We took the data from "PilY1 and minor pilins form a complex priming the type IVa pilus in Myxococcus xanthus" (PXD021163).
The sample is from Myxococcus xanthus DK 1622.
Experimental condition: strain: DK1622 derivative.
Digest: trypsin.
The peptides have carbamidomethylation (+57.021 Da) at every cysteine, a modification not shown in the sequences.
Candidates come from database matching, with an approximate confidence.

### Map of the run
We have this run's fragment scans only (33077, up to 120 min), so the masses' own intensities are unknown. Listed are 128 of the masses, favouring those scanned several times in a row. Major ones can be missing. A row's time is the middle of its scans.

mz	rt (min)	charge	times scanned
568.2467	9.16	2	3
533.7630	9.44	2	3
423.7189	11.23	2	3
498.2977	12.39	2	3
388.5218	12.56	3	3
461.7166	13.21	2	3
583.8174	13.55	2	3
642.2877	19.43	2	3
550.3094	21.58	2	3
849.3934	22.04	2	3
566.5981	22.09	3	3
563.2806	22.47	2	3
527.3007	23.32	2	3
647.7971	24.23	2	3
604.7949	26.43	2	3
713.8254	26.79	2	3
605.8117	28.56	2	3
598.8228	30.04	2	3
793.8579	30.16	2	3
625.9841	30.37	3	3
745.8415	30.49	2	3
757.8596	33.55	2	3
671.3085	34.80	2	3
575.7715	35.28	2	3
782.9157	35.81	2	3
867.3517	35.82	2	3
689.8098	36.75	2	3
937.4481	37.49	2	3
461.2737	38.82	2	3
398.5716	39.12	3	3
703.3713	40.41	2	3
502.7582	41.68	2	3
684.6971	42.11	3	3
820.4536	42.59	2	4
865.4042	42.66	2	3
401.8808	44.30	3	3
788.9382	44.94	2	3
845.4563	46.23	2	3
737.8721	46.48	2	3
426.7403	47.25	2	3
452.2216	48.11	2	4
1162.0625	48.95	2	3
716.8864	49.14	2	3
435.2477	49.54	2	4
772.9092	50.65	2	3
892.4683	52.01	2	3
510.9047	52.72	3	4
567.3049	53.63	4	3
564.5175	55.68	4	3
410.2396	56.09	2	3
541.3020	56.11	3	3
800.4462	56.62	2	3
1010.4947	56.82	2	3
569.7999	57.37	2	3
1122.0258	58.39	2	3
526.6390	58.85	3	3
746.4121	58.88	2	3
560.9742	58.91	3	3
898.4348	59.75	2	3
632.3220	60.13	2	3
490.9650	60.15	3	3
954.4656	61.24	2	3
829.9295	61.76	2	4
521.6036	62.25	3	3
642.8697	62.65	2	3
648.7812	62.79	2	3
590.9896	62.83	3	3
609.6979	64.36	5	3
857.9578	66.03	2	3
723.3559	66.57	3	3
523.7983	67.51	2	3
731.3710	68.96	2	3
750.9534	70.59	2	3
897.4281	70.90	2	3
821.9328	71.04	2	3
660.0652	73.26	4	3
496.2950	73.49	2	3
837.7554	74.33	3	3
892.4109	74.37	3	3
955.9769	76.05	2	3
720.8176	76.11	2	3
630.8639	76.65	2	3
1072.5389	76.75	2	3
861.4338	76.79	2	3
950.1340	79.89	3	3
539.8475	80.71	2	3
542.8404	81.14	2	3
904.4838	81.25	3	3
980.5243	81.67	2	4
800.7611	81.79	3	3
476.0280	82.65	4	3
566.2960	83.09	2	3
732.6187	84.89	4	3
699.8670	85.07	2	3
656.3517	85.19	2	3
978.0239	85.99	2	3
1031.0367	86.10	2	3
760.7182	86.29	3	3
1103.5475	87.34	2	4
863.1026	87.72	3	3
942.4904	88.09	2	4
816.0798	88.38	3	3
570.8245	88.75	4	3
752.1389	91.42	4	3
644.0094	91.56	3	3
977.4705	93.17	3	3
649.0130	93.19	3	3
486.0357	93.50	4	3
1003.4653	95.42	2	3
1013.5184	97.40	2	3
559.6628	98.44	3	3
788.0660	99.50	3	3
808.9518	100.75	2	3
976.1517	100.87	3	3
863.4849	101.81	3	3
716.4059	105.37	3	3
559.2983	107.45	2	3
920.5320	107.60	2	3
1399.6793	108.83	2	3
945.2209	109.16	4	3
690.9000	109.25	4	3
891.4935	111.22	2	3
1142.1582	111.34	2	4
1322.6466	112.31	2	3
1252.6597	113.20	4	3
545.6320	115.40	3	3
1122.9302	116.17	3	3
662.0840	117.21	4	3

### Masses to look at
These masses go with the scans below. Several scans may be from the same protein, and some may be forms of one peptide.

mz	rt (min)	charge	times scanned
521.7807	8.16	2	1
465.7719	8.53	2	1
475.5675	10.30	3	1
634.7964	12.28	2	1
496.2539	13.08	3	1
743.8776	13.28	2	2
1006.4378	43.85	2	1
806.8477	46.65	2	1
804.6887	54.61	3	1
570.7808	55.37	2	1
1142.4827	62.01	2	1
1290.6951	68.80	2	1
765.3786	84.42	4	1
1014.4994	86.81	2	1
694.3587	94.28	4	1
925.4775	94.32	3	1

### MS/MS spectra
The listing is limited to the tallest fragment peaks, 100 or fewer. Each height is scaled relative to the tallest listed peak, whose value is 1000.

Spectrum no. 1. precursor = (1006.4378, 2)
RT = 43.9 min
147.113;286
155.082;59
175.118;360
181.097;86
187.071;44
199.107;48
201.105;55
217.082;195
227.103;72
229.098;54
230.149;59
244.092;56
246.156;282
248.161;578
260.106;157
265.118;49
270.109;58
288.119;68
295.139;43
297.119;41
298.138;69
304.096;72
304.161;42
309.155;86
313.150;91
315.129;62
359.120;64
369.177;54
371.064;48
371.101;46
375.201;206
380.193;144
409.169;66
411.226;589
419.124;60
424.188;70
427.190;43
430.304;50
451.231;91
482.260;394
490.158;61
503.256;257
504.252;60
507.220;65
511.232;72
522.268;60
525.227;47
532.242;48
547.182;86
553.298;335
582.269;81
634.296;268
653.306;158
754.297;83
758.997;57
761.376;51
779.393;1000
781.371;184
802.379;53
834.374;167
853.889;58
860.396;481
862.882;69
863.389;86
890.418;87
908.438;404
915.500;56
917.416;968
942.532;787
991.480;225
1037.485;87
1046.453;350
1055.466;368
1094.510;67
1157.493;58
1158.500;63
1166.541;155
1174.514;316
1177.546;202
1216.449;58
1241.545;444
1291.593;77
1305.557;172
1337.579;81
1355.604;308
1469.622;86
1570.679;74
Peak labels:
147.11  y(1) +K
248.16  y(2) +T
411.23  y(3) +Y
482.26  y(4) +A
553.30  y(5) +A
779.39  y(7) +PE
908.44  y(8) +E
1055.47  y(9) +M(+15.99)
1241.55  y(10) +W
1355.60  y(11) +N
1469.62  y(12) +N
1570.68  y(13) +T
834.37  y(14)++ +P
862.88  y(15)++ +G
217.08  b(2) +TD
288.12  b(3) +A
230.15  y(2)-H2O
761.38  y(7)-H2O
890.42  y(8)-H2O
1177.55  y(10)-CH4SO
1291.59  y(11)-CH4SO
1337.58  y(11)-H2O
853.89  y(15)-H2O++
270.11  b(3)-H2O
424.19  b(5)-H2O
525.23  b(6)-H2O
754.30  b(8)-NH3
1216.45  b(11)-NH3
155.08  internal GP
181.10  internal PT-H2O
187.07  internal DA
199.11  internal PT
227.10  internal EP
244.09  internal DAG
265.12  internal YT
295.14  internal PTN-H2O
298.14  internal PEA
313.15  internal PTN
369.18  internal PEAA
427.19  internal PTNN
532.24  internal PEAAY
863.39  y(15)++ iso1
Proposed sequence: TDAGPTNNWM(+15.99)EPEAAYTK
Posterior probability: 99%
Competing matches: none

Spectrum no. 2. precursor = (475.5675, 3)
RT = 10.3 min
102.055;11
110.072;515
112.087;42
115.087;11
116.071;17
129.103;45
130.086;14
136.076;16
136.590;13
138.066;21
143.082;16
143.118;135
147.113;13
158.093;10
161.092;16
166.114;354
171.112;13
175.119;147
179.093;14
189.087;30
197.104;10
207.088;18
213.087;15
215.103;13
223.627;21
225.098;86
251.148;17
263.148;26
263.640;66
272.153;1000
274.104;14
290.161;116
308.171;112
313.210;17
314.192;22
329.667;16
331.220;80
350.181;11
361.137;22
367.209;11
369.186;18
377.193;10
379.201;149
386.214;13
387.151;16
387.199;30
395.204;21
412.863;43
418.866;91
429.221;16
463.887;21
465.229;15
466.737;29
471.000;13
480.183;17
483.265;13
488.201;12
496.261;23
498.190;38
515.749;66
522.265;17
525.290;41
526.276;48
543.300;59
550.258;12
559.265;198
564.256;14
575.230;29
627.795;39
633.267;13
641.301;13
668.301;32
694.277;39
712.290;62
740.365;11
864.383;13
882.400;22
Peak labels:
175.12  y(1) +R
331.22  y(2) +R
166.11  y(2)++
223.63  y(3)++ +D
543.30  y(4) +P
272.15  y(4)++
329.67  y(5)++ +D
379.20  y(6)++ +V
465.23  y(8)++ +GD
515.75  y(9)++ +T
559.27  y(10)++ +S
627.80  y(11)++ +H
418.87  y(11)+++
171.11  b(2) +GL
308.17  b(3) +H
395.20  b(4) +S
668.30  b(7) +TGD
882.40  b(9) +VD
158.09  y(1)-NH3
313.21  y(2)-H2O
314.19  y(2)-NH3
429.22  y(3)-NH3
525.29  y(4)-H2O
526.28  y(4)-NH3
263.15  y(4)-H2O++
263.64  y(4)-NH3++
641.30  y(5)-NH3
740.37  y(6)-NH3
550.26  y(10)-H2O++
290.16  b(3)-H2O
377.19  b(4)-H2O
864.38  b(9)-H2O
143.12  a(2)
367.21  a(4)
161.09  internal ST-CO
189.09  internal ST
197.10  internal HS-CO
207.09  internal HS-H2O
213.09  internal DP
215.10  internal DV
225.10  internal HS
274.10  internal TGD
361.14  internal STGD
369.19  internal PDR
387.15  internal GDVD
110.07  immonium H
112.09  immonium R-NH3
Proposed sequence: GLHSTGDVDPDRR
Posterior probability: 99%
Competing matches: none

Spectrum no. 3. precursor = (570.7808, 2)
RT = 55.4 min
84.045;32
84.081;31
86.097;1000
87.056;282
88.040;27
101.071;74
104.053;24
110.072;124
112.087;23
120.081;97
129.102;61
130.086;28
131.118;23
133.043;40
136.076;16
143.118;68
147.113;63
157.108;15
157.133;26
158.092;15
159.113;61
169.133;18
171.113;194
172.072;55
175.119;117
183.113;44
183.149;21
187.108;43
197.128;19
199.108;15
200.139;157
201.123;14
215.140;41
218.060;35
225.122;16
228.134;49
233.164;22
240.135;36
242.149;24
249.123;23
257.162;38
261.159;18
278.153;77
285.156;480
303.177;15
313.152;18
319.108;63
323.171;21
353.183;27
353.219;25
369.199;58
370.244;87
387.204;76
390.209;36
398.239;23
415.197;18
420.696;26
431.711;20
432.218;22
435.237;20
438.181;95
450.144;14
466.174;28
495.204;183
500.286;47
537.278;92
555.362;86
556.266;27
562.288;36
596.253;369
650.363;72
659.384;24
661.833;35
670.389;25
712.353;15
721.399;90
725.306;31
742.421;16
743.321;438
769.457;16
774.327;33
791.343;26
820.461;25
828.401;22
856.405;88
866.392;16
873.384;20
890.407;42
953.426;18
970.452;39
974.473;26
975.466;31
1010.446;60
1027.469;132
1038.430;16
Peak labels:
147.11  y(1) +K
278.15  y(2) +M
438.18  y(3) +C
495.20  y(4) +G
596.25  y(5) +T
743.32  y(6) +F
856.41  y(7) +L
970.45  y(8) +N
1027.47  y(9) +G
171.11  b(2) +LG
285.16  b(3) +N
398.24  b(4) +L
129.10  y(1)-H2O
130.09  y(1)-NH3
725.31  y(6)-H2O
953.43  y(8)-NH3
1010.45  y(9)-NH3
143.12  a(2)
257.16  a(3)
370.24  a(4)
172.07  internal GN
200.14  internal NL-CO
218.06  internal GC
228.13  internal NL
233.16  internal LF-CO
249.12  internal FT
261.16  internal LF
319.11  internal TGC
450.14  internal TGCM
466.17  internal FTGC
84.08  immonium K-NH3
86.10  immonium L/I
87.06  immonium N
104.05  immonium M
120.08  immonium F
133.04  immonium C(cam)
Proposed sequence: LGNLFTGCMK
Posterior probability: 99%
Competing matches: none
Another precursor seems to contribute: QNPHGEAGVVAIFSQR (3+, m/z 570.63): y(1) 175.12, y(2) 303.18, y(3) 390.21, y(4) 537.28, y(5) 650.36, y(6) 721.40, b(8) 791.34, b(9) 890.41

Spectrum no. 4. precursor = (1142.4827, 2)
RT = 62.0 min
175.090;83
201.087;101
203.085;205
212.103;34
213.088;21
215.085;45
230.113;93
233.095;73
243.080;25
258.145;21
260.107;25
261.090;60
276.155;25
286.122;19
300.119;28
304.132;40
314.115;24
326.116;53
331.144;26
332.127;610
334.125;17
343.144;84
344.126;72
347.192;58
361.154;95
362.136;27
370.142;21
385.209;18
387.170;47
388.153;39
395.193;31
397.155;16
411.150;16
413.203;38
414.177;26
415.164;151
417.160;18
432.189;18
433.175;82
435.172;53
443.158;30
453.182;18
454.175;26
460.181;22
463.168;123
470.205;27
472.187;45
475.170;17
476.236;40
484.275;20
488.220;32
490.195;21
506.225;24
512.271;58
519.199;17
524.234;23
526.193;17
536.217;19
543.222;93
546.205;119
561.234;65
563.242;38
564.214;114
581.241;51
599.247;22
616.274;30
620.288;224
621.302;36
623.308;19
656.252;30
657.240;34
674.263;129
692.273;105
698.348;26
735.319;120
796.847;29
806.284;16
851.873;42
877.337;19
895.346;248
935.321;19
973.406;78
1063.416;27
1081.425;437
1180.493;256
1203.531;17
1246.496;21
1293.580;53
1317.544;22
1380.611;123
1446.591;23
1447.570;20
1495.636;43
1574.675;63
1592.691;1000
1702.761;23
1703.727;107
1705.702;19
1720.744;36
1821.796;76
Peak labels:
276.16  y(2) +EK
347.19  y(3) +A
476.24  y(4) +E
620.29  y(6) +GS
735.32  y(7) +D
895.35  y(8) +C
1081.43  y(9) +W
1180.49  y(10) +V
1293.58  y(11) +I
1380.61  y(12) +S
1495.64  y(13) +D
1592.69  y(14) +P
796.85  y(14)++
1720.74  y(15) +Q
1821.80  y(16) +T
203.09  b(2) +MA
332.13  b(3) +E
463.17  b(4) +M
564.21  b(5) +T
692.27  b(6) +Q
1203.53  b(11)
258.15  y(2)-H2O
877.34  y(8)-H2O
1063.42  y(9)-H2O
1574.68  y(14)-H2O
1703.73  y(15)-NH3
851.87  y(15)-H2O++
314.12  b(3)-H2O
546.21  b(5)-H2O
674.26  b(6)-H2O
175.09  a(2)
304.13  a(3)
435.17  a(4)
536.22  a(5)
201.09  internal AE
212.10  internal TQ-H2O
213.09  internal PD
215.09  internal MT-H2O
230.11  internal TQ
233.10  internal MT
243.08  internal EM-H2O
261.09  internal EM
300.12  internal PDS
343.14  internal MTQ-H2O
344.13  internal EMT-H2O
361.15  internal MTQ
362.14  internal EMT
413.20  internal PDSI
417.16  internal SEAE
433.18  internal AEMT
490.20  internal EMTQ
512.27  internal PDSIV
698.35  internal PDSIVW
Proposed sequence: MAEMTQPDSIVWCDGSEAEK
Posterior probability: 99%
Competing matches: none

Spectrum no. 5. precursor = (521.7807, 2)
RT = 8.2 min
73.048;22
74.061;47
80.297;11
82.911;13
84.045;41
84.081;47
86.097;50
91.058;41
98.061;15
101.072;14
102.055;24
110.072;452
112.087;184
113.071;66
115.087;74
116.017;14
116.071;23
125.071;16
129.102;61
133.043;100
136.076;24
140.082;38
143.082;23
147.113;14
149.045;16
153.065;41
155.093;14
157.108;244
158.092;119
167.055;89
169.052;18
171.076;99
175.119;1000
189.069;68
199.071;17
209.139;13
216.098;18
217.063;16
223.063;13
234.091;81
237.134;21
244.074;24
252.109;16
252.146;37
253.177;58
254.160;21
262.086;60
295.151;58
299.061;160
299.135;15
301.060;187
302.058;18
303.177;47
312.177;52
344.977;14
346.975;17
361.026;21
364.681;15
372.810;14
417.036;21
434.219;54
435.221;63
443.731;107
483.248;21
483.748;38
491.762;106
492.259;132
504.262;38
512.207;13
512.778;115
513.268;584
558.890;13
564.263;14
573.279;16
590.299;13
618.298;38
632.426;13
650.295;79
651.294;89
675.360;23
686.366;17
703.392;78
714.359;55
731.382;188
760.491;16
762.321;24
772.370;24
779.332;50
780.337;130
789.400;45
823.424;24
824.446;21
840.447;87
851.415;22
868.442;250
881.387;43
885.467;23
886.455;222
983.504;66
Peak labels:
175.12  y(1) +R
312.18  y(2) +H
675.36  y(5) +SYL
789.40  y(6) +N
886.46  y(7) +P
443.73  y(7)++
254.16  b(2) +RP
618.30  b(5) +NSY
731.38  b(6) +L
868.44  b(7) +H
157.11  y(1)-H2O
158.09  y(1)-NH3
295.15  y(2)-NH3
772.37  y(6)-NH3
435.22  y(7)-NH3++
237.13  b(2)-NH3
714.36  b(6)-NH3
851.42  b(7)-NH3
703.39  a(6)
840.45  a(7)
512.78  prec-H2O++
513.27  prec-NH3++
299.14  internal PNS
86.10  immonium L/I
110.07  immonium H
112.09  immonium R-NH3
136.08  immonium Y
Proposed sequence: RPNSYLHR
Posterior probability: 99%
Competing matches: none
Another precursor seems to contribute: CTESEMGAR (2+, m/z 520.71): b(2) 262.09, y(3) 303.18, y(4) 434.22, y(6) 650.30, y(7) 779.33

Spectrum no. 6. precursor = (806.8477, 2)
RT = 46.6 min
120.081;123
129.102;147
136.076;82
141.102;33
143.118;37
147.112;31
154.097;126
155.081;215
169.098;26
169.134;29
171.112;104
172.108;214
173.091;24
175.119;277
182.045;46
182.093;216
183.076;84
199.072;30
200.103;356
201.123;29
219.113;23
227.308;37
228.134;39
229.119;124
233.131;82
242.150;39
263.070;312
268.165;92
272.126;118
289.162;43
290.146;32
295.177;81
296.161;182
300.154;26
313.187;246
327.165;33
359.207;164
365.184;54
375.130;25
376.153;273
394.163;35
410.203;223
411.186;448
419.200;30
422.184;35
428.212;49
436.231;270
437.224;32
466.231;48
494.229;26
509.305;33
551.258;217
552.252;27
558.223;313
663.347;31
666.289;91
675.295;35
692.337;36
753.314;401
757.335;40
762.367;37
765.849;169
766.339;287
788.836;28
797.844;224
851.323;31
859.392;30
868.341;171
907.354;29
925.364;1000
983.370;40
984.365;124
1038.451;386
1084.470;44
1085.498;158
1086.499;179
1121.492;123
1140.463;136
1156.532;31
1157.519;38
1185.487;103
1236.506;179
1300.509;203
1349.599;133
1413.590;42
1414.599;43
Peak labels:
175.12  y(1) +R
289.16  y(2) +N
436.23  y(3) +F
551.26  y(4) +D
666.29  y(5) +D
753.31  y(6) +S
868.34  y(7) +D
925.36  y(8) +G
1038.45  y(9) +L
1185.49  y(10) +M(+15.99)
1300.51  y(11) +D
1413.59  y(12) +L
200.10  b(2) +QA
313.19  b(3) +L
428.21  b(4) +D
419.20  y(3)-NH3
851.32  y(7)-NH3
907.35  y(8)-H2O
1121.49  y(10)-CH4SO
1236.51  y(11)-CH4SO
1349.60  y(12)-CH4SO
182.09  b(2)-H2O
183.08  b(2)-NH3
295.18  b(3)-H2O
296.16  b(3)-NH3
410.20  b(4)-H2O
411.19  b(4)-NH3
558.22  b(5)-NH3
172.11  a(2)
797.84  prec-H2O++
143.12  internal LG-CO
171.11  internal LG
201.12  internal LD-CO
229.12  internal LD
263.07  internal DM(+15.99)
300.15  internal ALD
376.15  internal LDM(+15.99)
120.08  immonium F
1414.60  y(12) iso1
Proposed sequence: QALDM(+15.99)LGDSDDFNR
Posterior probability: 99%
Competing matches: none
Another precursor seems to contribute: VGDMAGVGCMVDSCR (2+, m/z 807.33): b(3) 272.13, y(3) 422.18, y(8) 984.37, y(10) 1140.46

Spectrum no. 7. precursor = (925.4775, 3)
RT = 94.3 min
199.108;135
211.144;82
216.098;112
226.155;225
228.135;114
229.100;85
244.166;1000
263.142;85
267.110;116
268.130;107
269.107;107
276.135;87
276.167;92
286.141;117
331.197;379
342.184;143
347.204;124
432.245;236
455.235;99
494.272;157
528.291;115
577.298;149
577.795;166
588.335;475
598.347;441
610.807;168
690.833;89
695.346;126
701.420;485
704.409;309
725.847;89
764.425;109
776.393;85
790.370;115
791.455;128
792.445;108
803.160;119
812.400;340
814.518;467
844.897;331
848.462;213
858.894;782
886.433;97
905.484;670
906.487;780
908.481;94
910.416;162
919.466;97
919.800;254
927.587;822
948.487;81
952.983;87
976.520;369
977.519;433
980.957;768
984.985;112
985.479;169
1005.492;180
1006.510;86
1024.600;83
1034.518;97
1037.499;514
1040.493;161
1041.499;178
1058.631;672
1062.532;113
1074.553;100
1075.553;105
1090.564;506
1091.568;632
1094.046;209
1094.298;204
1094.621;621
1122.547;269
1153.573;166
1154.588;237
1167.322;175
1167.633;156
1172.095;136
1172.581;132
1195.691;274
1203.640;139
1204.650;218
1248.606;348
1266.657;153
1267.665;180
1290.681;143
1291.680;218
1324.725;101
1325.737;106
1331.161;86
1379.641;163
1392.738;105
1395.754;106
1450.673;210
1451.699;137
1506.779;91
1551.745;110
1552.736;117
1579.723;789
Peak labels:
244.17  y(2) +PK
331.20  y(3) +S
432.25  y(4) +T
588.34  y(6) +GV
701.42  y(7) +L
927.59  y(9) +LI
1058.63  y(10) +M
1195.69  y(11) +H
598.35  y(11)++
1324.73  y(12) +E
1395.75  y(13) +A
1331.16  y(24)++
1005.49  b(9)
1062.53  b(10) +G
1248.61  b(11) +W
1379.64  b(12) +M
1450.67  b(13) +A
725.85  b(13)++
1579.72  b(14) +E
790.37  b(14)++
858.89  b(15)++ +H
980.96  b(17)++ +ML
1037.50  b(18)++ +I
1094.05  b(19)++ +L
1122.55  b(20)++ +G
1172.10  b(21)++ +V
226.16  y(2)-H2O
919.47  prec-H2O+++
919.80  prec-NH3+++
267.11  internal EH
268.13  internal TSP-H2O
269.11  internal HM
286.14  internal TSP
1325.74  y(12) iso1
Proposed sequence: IGSYLGREEGWMAEHMLILGVTSPK
Posterior probability: 90%
Competing matches: none

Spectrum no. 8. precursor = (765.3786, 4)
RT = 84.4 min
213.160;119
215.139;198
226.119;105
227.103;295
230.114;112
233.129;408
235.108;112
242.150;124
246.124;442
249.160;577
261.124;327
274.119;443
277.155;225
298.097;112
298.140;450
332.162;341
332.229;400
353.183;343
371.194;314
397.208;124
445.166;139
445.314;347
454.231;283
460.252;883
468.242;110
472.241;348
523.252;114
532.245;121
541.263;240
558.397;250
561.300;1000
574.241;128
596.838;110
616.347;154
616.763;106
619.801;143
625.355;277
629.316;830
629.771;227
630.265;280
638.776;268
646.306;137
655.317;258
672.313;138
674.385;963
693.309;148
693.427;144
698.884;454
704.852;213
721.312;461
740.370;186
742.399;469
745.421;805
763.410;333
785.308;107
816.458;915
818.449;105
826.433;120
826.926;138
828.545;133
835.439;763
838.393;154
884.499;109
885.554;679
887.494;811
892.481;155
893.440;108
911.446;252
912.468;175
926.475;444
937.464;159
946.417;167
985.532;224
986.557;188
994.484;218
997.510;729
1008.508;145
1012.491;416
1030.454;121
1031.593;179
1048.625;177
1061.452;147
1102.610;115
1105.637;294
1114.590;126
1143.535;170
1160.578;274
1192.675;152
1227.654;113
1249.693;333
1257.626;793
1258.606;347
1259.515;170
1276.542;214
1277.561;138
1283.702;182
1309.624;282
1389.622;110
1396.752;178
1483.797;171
Peak labels:
332.23  y(3) +GKK
445.31  y(4) +L
558.40  y(5) +L
885.55  y(9)
1048.63  y(10) +Y
1105.64  y(11) +G
1192.68  y(12) +S
596.84  y(12)++
1249.69  y(13) +G
625.36  y(13)++
1396.75  y(14) +F
698.88  y(14)++
1483.80  y(15) +S
742.40  y(15)++
835.44  y(16)++ +W
277.16  b(2) +YI
574.24  b(4) +CH
721.31  b(5) +F
946.42  b(7) +PQ
1061.45  b(8) +D
1276.54  b(10) +NT
638.78  b(10)++
1389.62  b(11) +I
1031.59  y(10)-NH3
616.35  y(13)-H2O++
826.43  y(16)-H2O++
826.93  y(16)-NH3++
1160.58  y(22)-H2O++
1259.52  b(10)-NH3
629.77  b(10)-H2O++
630.27  b(10)-NH3++
249.16  a(2)
445.17  internal CHF
Proposed sequence: YICHFPQDNTIWSFGSGYGGNVLLGKK
Posterior probability: 99%
Competing matches: none
Another precursor seems to contribute: EIQTPEGGVTPEAVAAALTPSTR (3+, m/z 765.73): b(3) 371.19, y(4) 460.25, b(4) 472.24, y(5) 561.30, y(6) 674.39, y(7) 745.42, y(8) 816.46, y(9) 887.49, b(9) 911.45, y(10) 986.56, b(10) 1012.49, y(13) 1283.70, b(13) 1309.62

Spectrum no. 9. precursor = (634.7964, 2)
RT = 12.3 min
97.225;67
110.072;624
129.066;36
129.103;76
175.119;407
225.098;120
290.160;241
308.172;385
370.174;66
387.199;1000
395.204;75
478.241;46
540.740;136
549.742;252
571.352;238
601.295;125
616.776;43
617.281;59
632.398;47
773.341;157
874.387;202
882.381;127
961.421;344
Compared with scan 2, this peptide measures about 156.10 Da lighter. Recurring here: that scan's b(3), b(4) and y(1). Shifted by that mass, divided by the ion's charge: that scan's y(4) to 387.20 (y(3) here), y(11)++ to 549.74 (y(10)++ here).
Peak labels:
175.12  y(1) +R
387.20  y(3) +PD
601.30  y(5) +VD
773.34  y(7) +GD
874.39  y(8) +T
961.42  y(9) +S
549.74  y(10)++ +H
308.17  b(3) +GLH
395.20  b(4) +S
370.17  y(3)-NH3
540.74  y(10)-H2O++
290.16  b(3)-H2O
478.24  b(5)-H2O
225.10  internal HS
110.07  immonium H
Proposed sequence: GLHSTGDVDPDR
Posterior probability: 99%
Competing matches: none

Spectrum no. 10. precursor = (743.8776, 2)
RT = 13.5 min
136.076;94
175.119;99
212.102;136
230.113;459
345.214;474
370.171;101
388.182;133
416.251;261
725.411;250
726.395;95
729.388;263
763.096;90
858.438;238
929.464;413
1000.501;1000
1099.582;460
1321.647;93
Peak labels:
345.21  y(3) +PTK
416.25  y(4) +A
729.39  y(7) +GQQ
858.44  y(8) +E
929.46  y(9) +A
1000.50  y(10) +A
1099.58  y(11) +V
388.18  b(4)
370.17  b(4)-H2O
212.10  internal TQ-H2O
230.11  internal TQ
Proposed sequence: ASTQVAAEGQQAPTK
Posterior probability: 99%
Competing matches: none

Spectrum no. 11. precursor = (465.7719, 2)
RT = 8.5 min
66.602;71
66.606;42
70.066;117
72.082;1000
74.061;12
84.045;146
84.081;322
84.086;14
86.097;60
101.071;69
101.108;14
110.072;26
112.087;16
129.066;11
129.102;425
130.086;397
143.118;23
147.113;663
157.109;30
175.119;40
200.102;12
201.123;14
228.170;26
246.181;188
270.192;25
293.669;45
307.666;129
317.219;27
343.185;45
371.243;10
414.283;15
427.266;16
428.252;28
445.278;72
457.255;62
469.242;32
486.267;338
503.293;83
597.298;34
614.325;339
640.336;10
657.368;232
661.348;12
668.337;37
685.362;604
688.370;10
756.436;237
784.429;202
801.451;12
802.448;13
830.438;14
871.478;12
Peak labels:
147.11  y(1) +K
246.18  y(2) +V
317.22  y(3) +A
445.28  y(4) +Q
661.35  y(6) +TD
270.19  b(2) +RL
371.24  b(3) +T
486.27  b(4) +D
614.33  b(5) +Q
307.67  b(5)++
685.36  b(6) +A
343.19  b(6)++
784.43  b(7) +V
129.10  y(1)-H2O
130.09  y(1)-NH3
228.17  y(2)-H2O
427.27  y(4)-H2O
428.25  y(4)-NH3
469.24  b(4)-NH3
597.30  b(5)-NH3
668.34  b(6)-NH3
657.37  a(6)
756.44  a(7)
457.26  prec-NH3++
200.10  internal QA
72.08  immonium V
74.06  immonium T
84.05  immonium Q-NH3
84.08  immonium K-NH3
86.10  immonium L/I
101.07  immonium Q
101.11  immonium K
112.09  immonium R-NH3
Proposed sequence: RLTDQAVK
Posterior probability: 99%
Competing matches: none

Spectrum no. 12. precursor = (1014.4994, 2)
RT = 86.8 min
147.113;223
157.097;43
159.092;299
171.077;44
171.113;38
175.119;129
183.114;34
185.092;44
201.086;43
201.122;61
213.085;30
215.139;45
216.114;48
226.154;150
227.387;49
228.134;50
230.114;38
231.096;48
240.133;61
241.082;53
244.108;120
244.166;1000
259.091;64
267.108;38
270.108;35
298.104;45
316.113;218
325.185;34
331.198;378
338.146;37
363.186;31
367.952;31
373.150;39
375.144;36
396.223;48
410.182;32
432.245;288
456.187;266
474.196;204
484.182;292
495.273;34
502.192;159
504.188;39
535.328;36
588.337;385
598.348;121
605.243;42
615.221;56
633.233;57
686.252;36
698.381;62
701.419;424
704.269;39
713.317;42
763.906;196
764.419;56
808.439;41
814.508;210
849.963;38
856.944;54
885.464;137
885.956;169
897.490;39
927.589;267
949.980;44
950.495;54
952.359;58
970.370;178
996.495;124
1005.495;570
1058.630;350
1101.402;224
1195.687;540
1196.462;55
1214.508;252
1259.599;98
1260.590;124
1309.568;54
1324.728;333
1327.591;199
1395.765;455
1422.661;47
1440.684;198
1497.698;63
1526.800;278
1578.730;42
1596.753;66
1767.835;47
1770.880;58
Against scan 7, the neutral mass is about 746.43 Da lighter. Shared peaks include scan 7's y(6), y(7), y(9), y(10), y(11), y(11)++, y(12) and y(13). Moved by the same mass: that scan's b(10) to 316.11 (b(3) here), b(11) to 502.19 (b(4) here).
Peak labels:
147.11  y(1) +K
244.17  y(2) +P
331.20  y(3) +S
432.25  y(4) +T
588.34  y(6) +GV
701.42  y(7) +L
814.51  y(8) +I
927.59  y(9) +L
1058.63  y(10) +M
1195.69  y(11) +H
598.35  y(11)++
1324.73  y(12) +E
1395.77  y(13) +A
698.38  y(13)++
1526.80  y(14) +M
763.91  y(14)++
856.94  y(15)++ +W
885.46  y(16)++ +G
949.98  y(17)++ +E
259.09  b(2) +EE
316.11  b(3) +G
502.19  b(4) +W
633.23  b(5) +M
704.27  b(6) +A
970.37  b(8) +EH
1101.40  b(9) +M
1214.51  b(10) +L
1327.59  b(11) +I
1440.68  b(12) +L
1497.70  b(13) +G
1596.75  b(14) +V
226.15  y(2)-H2O
241.08  b(2)-H2O
298.10  b(3)-H2O
484.18  b(4)-H2O
615.22  b(5)-H2O
686.25  b(6)-H2O
952.36  b(8)-H2O
1309.57  b(11)-H2O
1422.66  b(12)-H2O
1578.73  b(14)-H2O
231.10  a(2)
474.20  a(4)
1005.50  prec-H2O++
157.10  internal GV
171.11  internal LG
183.11  internal VT-H2O
185.09  internal SP
201.09  internal AE
201.12  internal VT
216.11  internal GW-CO
244.11  internal GW
267.11  internal EH
338.15  internal AEH
373.15  internal EGW
495.27  internal HMLI
504.19  internal EGWM
159.09  immonium W
Proposed sequence: EEGWMAEHMLILGVTSPK
Posterior probability: 99%
Competing matches: none

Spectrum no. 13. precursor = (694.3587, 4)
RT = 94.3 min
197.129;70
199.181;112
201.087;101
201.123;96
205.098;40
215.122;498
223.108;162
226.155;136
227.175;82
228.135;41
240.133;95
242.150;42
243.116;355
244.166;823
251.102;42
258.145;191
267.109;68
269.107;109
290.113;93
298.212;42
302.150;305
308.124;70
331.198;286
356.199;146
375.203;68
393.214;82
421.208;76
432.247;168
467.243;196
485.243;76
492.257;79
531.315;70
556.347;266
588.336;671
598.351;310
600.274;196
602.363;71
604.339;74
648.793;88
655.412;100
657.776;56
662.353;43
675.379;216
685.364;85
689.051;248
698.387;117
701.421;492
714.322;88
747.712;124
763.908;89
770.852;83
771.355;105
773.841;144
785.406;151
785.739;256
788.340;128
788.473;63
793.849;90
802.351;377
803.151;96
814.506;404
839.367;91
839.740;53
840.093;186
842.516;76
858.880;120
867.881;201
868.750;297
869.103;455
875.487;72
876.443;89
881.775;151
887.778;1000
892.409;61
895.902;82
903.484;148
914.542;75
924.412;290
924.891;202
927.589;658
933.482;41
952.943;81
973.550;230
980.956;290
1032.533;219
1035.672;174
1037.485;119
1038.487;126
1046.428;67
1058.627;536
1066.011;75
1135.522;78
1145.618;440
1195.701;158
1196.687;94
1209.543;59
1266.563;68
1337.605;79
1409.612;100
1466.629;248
The same neutral mass as scan 7, in a different charge state and at about the same time. Recurring here: scan 7's y(2), y(3), y(4), y(6), y(7), y(9), y(10) and y(11)++.
Peak labels:
244.17  y(2) +PK
331.20  y(3) +S
432.25  y(4) +T
531.32  y(5) +V
588.34  y(6) +G
701.42  y(7) +L
814.51  y(8) +I
927.59  y(9) +L
1058.63  y(10) +M
598.35  y(11)++ +H
698.39  y(13)++ +AE
763.91  y(14)++ +M
747.71  y(20)+++
785.41  y(21)+++ +L
887.78  y(24)+++ +GSY
258.15  b(3) +IGS
421.21  b(4) +Y
924.41  b(16)++
980.96  b(17)++ +L
226.16  y(2)-H2O
240.13  b(3)-H2O
393.21  a(4)
199.18  internal LI-CO
201.09  internal AE
201.12  internal VT
223.11  internal SY-CO
227.18  internal LI
251.10  internal SY
267.11  internal EH
269.11  internal HM
290.11  internal GSY-H2O
308.12  internal GSY
785.74  y(21)+++ iso1
Proposed sequence: IGSYLGREEGWMAEHMLILGVTSPK
Posterior probability: 98%
Competing matches: none

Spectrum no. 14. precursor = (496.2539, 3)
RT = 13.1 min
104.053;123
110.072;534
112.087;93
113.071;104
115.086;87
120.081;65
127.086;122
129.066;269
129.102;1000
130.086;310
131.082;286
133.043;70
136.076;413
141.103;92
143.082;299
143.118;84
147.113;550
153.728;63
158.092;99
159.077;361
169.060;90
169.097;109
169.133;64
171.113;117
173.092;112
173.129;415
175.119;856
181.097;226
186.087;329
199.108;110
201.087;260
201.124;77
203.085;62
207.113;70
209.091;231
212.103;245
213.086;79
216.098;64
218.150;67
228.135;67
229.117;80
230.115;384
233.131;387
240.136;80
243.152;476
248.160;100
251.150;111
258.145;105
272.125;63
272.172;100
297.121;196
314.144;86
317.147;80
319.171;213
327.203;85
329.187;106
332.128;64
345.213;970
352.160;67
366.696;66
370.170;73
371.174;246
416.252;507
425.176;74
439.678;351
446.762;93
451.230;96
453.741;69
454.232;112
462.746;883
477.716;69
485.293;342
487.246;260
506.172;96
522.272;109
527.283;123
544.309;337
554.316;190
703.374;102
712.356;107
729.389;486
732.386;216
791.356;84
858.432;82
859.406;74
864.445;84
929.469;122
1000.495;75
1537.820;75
The same neutral mass as scan 10, in a different charge state and at about the same time. Shared peaks include scan 10's y(3), y(4), y(7), y(8) and y(9).
Peak labels:
147.11  y(1) +K
248.16  y(2) +T
345.21  y(3) +P
416.25  y(4) +A
544.31  y(5) +Q
729.39  y(7) +GQ
858.43  y(8) +E
929.47  y(9) +A
159.08  b(2) +AS
487.25  b(5) +TQV
129.10  y(1)-H2O
130.09  y(1)-NH3
327.20  y(3)-H2O
527.28  y(5)-NH3
712.36  y(7)-NH3
370.17  b(4)-H2O
131.08  a(2)
272.13  internal AAE
314.14  internal GQQ
317.15  internal STQ
Proposed sequence: ASTQVAAEGQQAPTK
Posterior probability: 99%
Competing matches: none

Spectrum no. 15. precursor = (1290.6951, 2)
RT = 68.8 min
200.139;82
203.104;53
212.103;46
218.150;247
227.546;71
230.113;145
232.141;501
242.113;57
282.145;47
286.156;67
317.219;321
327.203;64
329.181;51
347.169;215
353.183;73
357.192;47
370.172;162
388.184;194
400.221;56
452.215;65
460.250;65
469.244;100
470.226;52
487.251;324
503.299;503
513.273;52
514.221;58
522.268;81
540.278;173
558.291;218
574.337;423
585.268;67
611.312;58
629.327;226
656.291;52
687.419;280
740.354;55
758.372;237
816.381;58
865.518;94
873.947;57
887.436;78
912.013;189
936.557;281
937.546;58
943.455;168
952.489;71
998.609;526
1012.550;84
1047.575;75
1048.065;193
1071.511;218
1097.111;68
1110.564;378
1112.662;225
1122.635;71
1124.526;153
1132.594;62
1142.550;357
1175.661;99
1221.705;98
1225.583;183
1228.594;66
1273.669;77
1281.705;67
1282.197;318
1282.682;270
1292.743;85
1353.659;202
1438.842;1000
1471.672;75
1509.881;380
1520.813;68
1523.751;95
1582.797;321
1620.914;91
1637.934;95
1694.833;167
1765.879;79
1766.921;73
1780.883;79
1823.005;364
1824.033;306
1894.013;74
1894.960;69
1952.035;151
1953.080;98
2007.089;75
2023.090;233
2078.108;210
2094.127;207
Compared with scan 10, this peptide measures about 1093.63 Da heavier. Recurring here: that scan's b(4). Moved by the same mass: that scan's y(3) to 1438.84 (y(13) here), y(4) to 1509.88 (y(14) here), y(7) to 1823.01 (y(17) here), y(8) to 1952.04 (y(18) here), y(9) to 2023.09 (y(19) here).
Peak labels:
218.15  y(2) +AK
317.22  y(3) +V
503.30  y(4) +W
574.34  y(5) +A
687.42  y(6) +L
998.61  y(9) +PTL
1112.66  y(10) +N
1438.84  y(13) +PTK
1509.88  y(14) +A
1637.93  y(15) +Q
1823.01  y(17) +GQ
912.01  y(17)++
1952.04  y(18) +E
2023.09  y(19) +A
2094.13  y(20) +A
1047.58  y(20)++
1097.11  y(21)++ +V
388.18  b(4)
487.25  b(5) +V
558.29  b(6) +A
629.33  b(7) +A
758.37  b(8) +E
943.46  b(10) +GQ
1071.51  b(11) +Q
1142.55  b(12) +A
1582.80  b(16)
1780.88  b(18) +PT
2007.09  b(20) +LL
2078.11  b(21) +A
1132.59  b(22)++ +W
200.14  y(2)-H2O
1620.91  y(15)-NH3
242.11  b(3)-H2O
370.17  b(4)-H2O
469.24  b(5)-H2O
470.23  b(5)-NH3
540.28  b(6)-H2O
611.31  b(7)-H2O
740.35  b(8)-H2O
1124.53  b(12)-H2O
1281.71  prec-H2O++
1282.20  prec-NH3++
212.10  internal NP
230.11  internal TQ
286.16  internal WV
327.20  internal PTK
329.18  internal TQV
357.19  internal AWV
400.22  internal TQVA
Proposed sequence: ASTQVAAEGQQAPTKNPTLLAWVAK
Posterior probability: 99%
Competing matches: none

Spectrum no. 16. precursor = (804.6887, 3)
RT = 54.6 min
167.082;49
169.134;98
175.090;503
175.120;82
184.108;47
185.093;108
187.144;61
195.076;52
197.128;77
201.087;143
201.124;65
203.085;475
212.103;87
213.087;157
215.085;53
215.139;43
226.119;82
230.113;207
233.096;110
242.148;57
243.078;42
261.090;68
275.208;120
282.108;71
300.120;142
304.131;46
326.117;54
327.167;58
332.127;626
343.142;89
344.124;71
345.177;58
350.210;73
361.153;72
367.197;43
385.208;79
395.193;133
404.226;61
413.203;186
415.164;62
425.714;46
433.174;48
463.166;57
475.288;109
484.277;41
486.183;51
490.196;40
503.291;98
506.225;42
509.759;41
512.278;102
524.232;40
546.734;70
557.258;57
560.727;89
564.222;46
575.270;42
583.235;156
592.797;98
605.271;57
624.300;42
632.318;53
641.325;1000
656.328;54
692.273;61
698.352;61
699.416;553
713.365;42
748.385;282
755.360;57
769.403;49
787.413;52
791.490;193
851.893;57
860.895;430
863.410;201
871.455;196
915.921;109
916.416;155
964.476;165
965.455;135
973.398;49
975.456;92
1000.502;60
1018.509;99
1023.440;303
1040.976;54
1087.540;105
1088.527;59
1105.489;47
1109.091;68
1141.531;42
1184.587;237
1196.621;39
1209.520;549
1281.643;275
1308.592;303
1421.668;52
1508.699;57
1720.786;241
Relative to scan 4, the neutral mass is about 128.09 Da heavier. The peaks in common include scan 4's b(2), b(3), b(4), b(5) and b(6). Shifted by that mass: scan 4's y(3) to 475.29 (y(4) here), y(6) to 748.39 (y(7) here), y(7) to 863.41 (y(8) here), y(8) to 1023.44 (y(9) here), y(9) to 1209.52 (y(10) here).
Peak labels:
275.21  y(2) +KK
475.29  y(4) +AE
748.39  y(7) +GSE
863.41  y(8) +D
1023.44  y(9) +C
1209.52  y(10) +W
605.27  y(10)++
1308.59  y(11) +V
1421.67  y(12) +I
1508.70  y(13) +S
1720.79  y(15) +PD
860.90  y(15)++
975.46  y(17)++ +TQ
1040.98  y(18)++ +M
1105.49  y(19)++ +E
203.09  b(2) +MA
332.13  b(3) +E
463.17  b(4) +M
564.22  b(5) +T
692.27  b(6) +Q
851.89  y(15)-H2O++
915.92  y(16)-H2O++
916.42  y(16)-NH3++
175.09  a(2)
304.13  a(3)
282.11  internal PDS-H2O
300.12  internal PDS
327.17  internal TQP
343.14  internal MTQ-H2O
361.15  internal MTQ
413.20  internal PDSI
433.17  internal AEMT
490.20  internal EMTQ
698.35  internal PDSIVW
Proposed sequence: MAEMTQPDSIVWCDGSEAEKK
Posterior probability: 99%
Competing matches: none
Another precursor seems to contribute: GSVTTEVLQTNPPSEGDPVVQTR (3+, m/z 804.41): y(1) 175.12, b(4) 345.18, y(3) 404.23, y(4) 503.29, b(6) 575.27, y(6) 699.42, y(9) 1000.50, y(10) 1087.54, y(11) 1184.59, y(12) 1281.64

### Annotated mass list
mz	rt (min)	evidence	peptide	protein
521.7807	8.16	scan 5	RPNSYLHR	pckG
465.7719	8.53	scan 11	RLTDQAVK	pckG
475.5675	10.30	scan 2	GLHSTGDVDPDRR	pckG
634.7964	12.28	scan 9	GLHSTGDVDPDR	pckG
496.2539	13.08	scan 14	ASTQVAAEGQQAPTK	pckG
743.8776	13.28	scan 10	ASTQVAAEGQQAPTK	pckG
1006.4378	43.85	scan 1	TDAGPTNNWM(+15.99)EPEAAYTK	pckG
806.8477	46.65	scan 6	QALDM(+15.99)LGDSDDFNR	pckG
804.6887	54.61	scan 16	MAEMTQPDSIVWCDGSEAEKK	pckG
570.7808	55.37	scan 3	LGNLFTGCMK	pckG
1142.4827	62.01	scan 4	MAEMTQPDSIVWCDGSEAEK	pckG
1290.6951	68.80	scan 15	ASTQVAAEGQQAPTKNPTLLAWVAK	pckG
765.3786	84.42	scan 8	YICHFPQDNTIWSFGSGYGGNVLLGKK	pckG
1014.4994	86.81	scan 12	EEGWMAEHMLILGVTSPK	pckG
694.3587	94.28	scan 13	IGSYLGREEGWMAEHMLILGVTSPK	pckG
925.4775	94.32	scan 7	IGSYLGREEGWMAEHMLILGVTSPK	pckG

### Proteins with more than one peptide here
- Scans 1, 2, 3, 4, 5, 6, 7, 8, 9, 10, 11, 12, 13, 14, 15 and 16: 14 peptides of Phosphoenolpyruvate carboxykinase [GTP] (pckG, Q1DCV2). These scans cover residues 2-55, 67-74, 95-122, 166-219 and 225-249 of its 597 residues.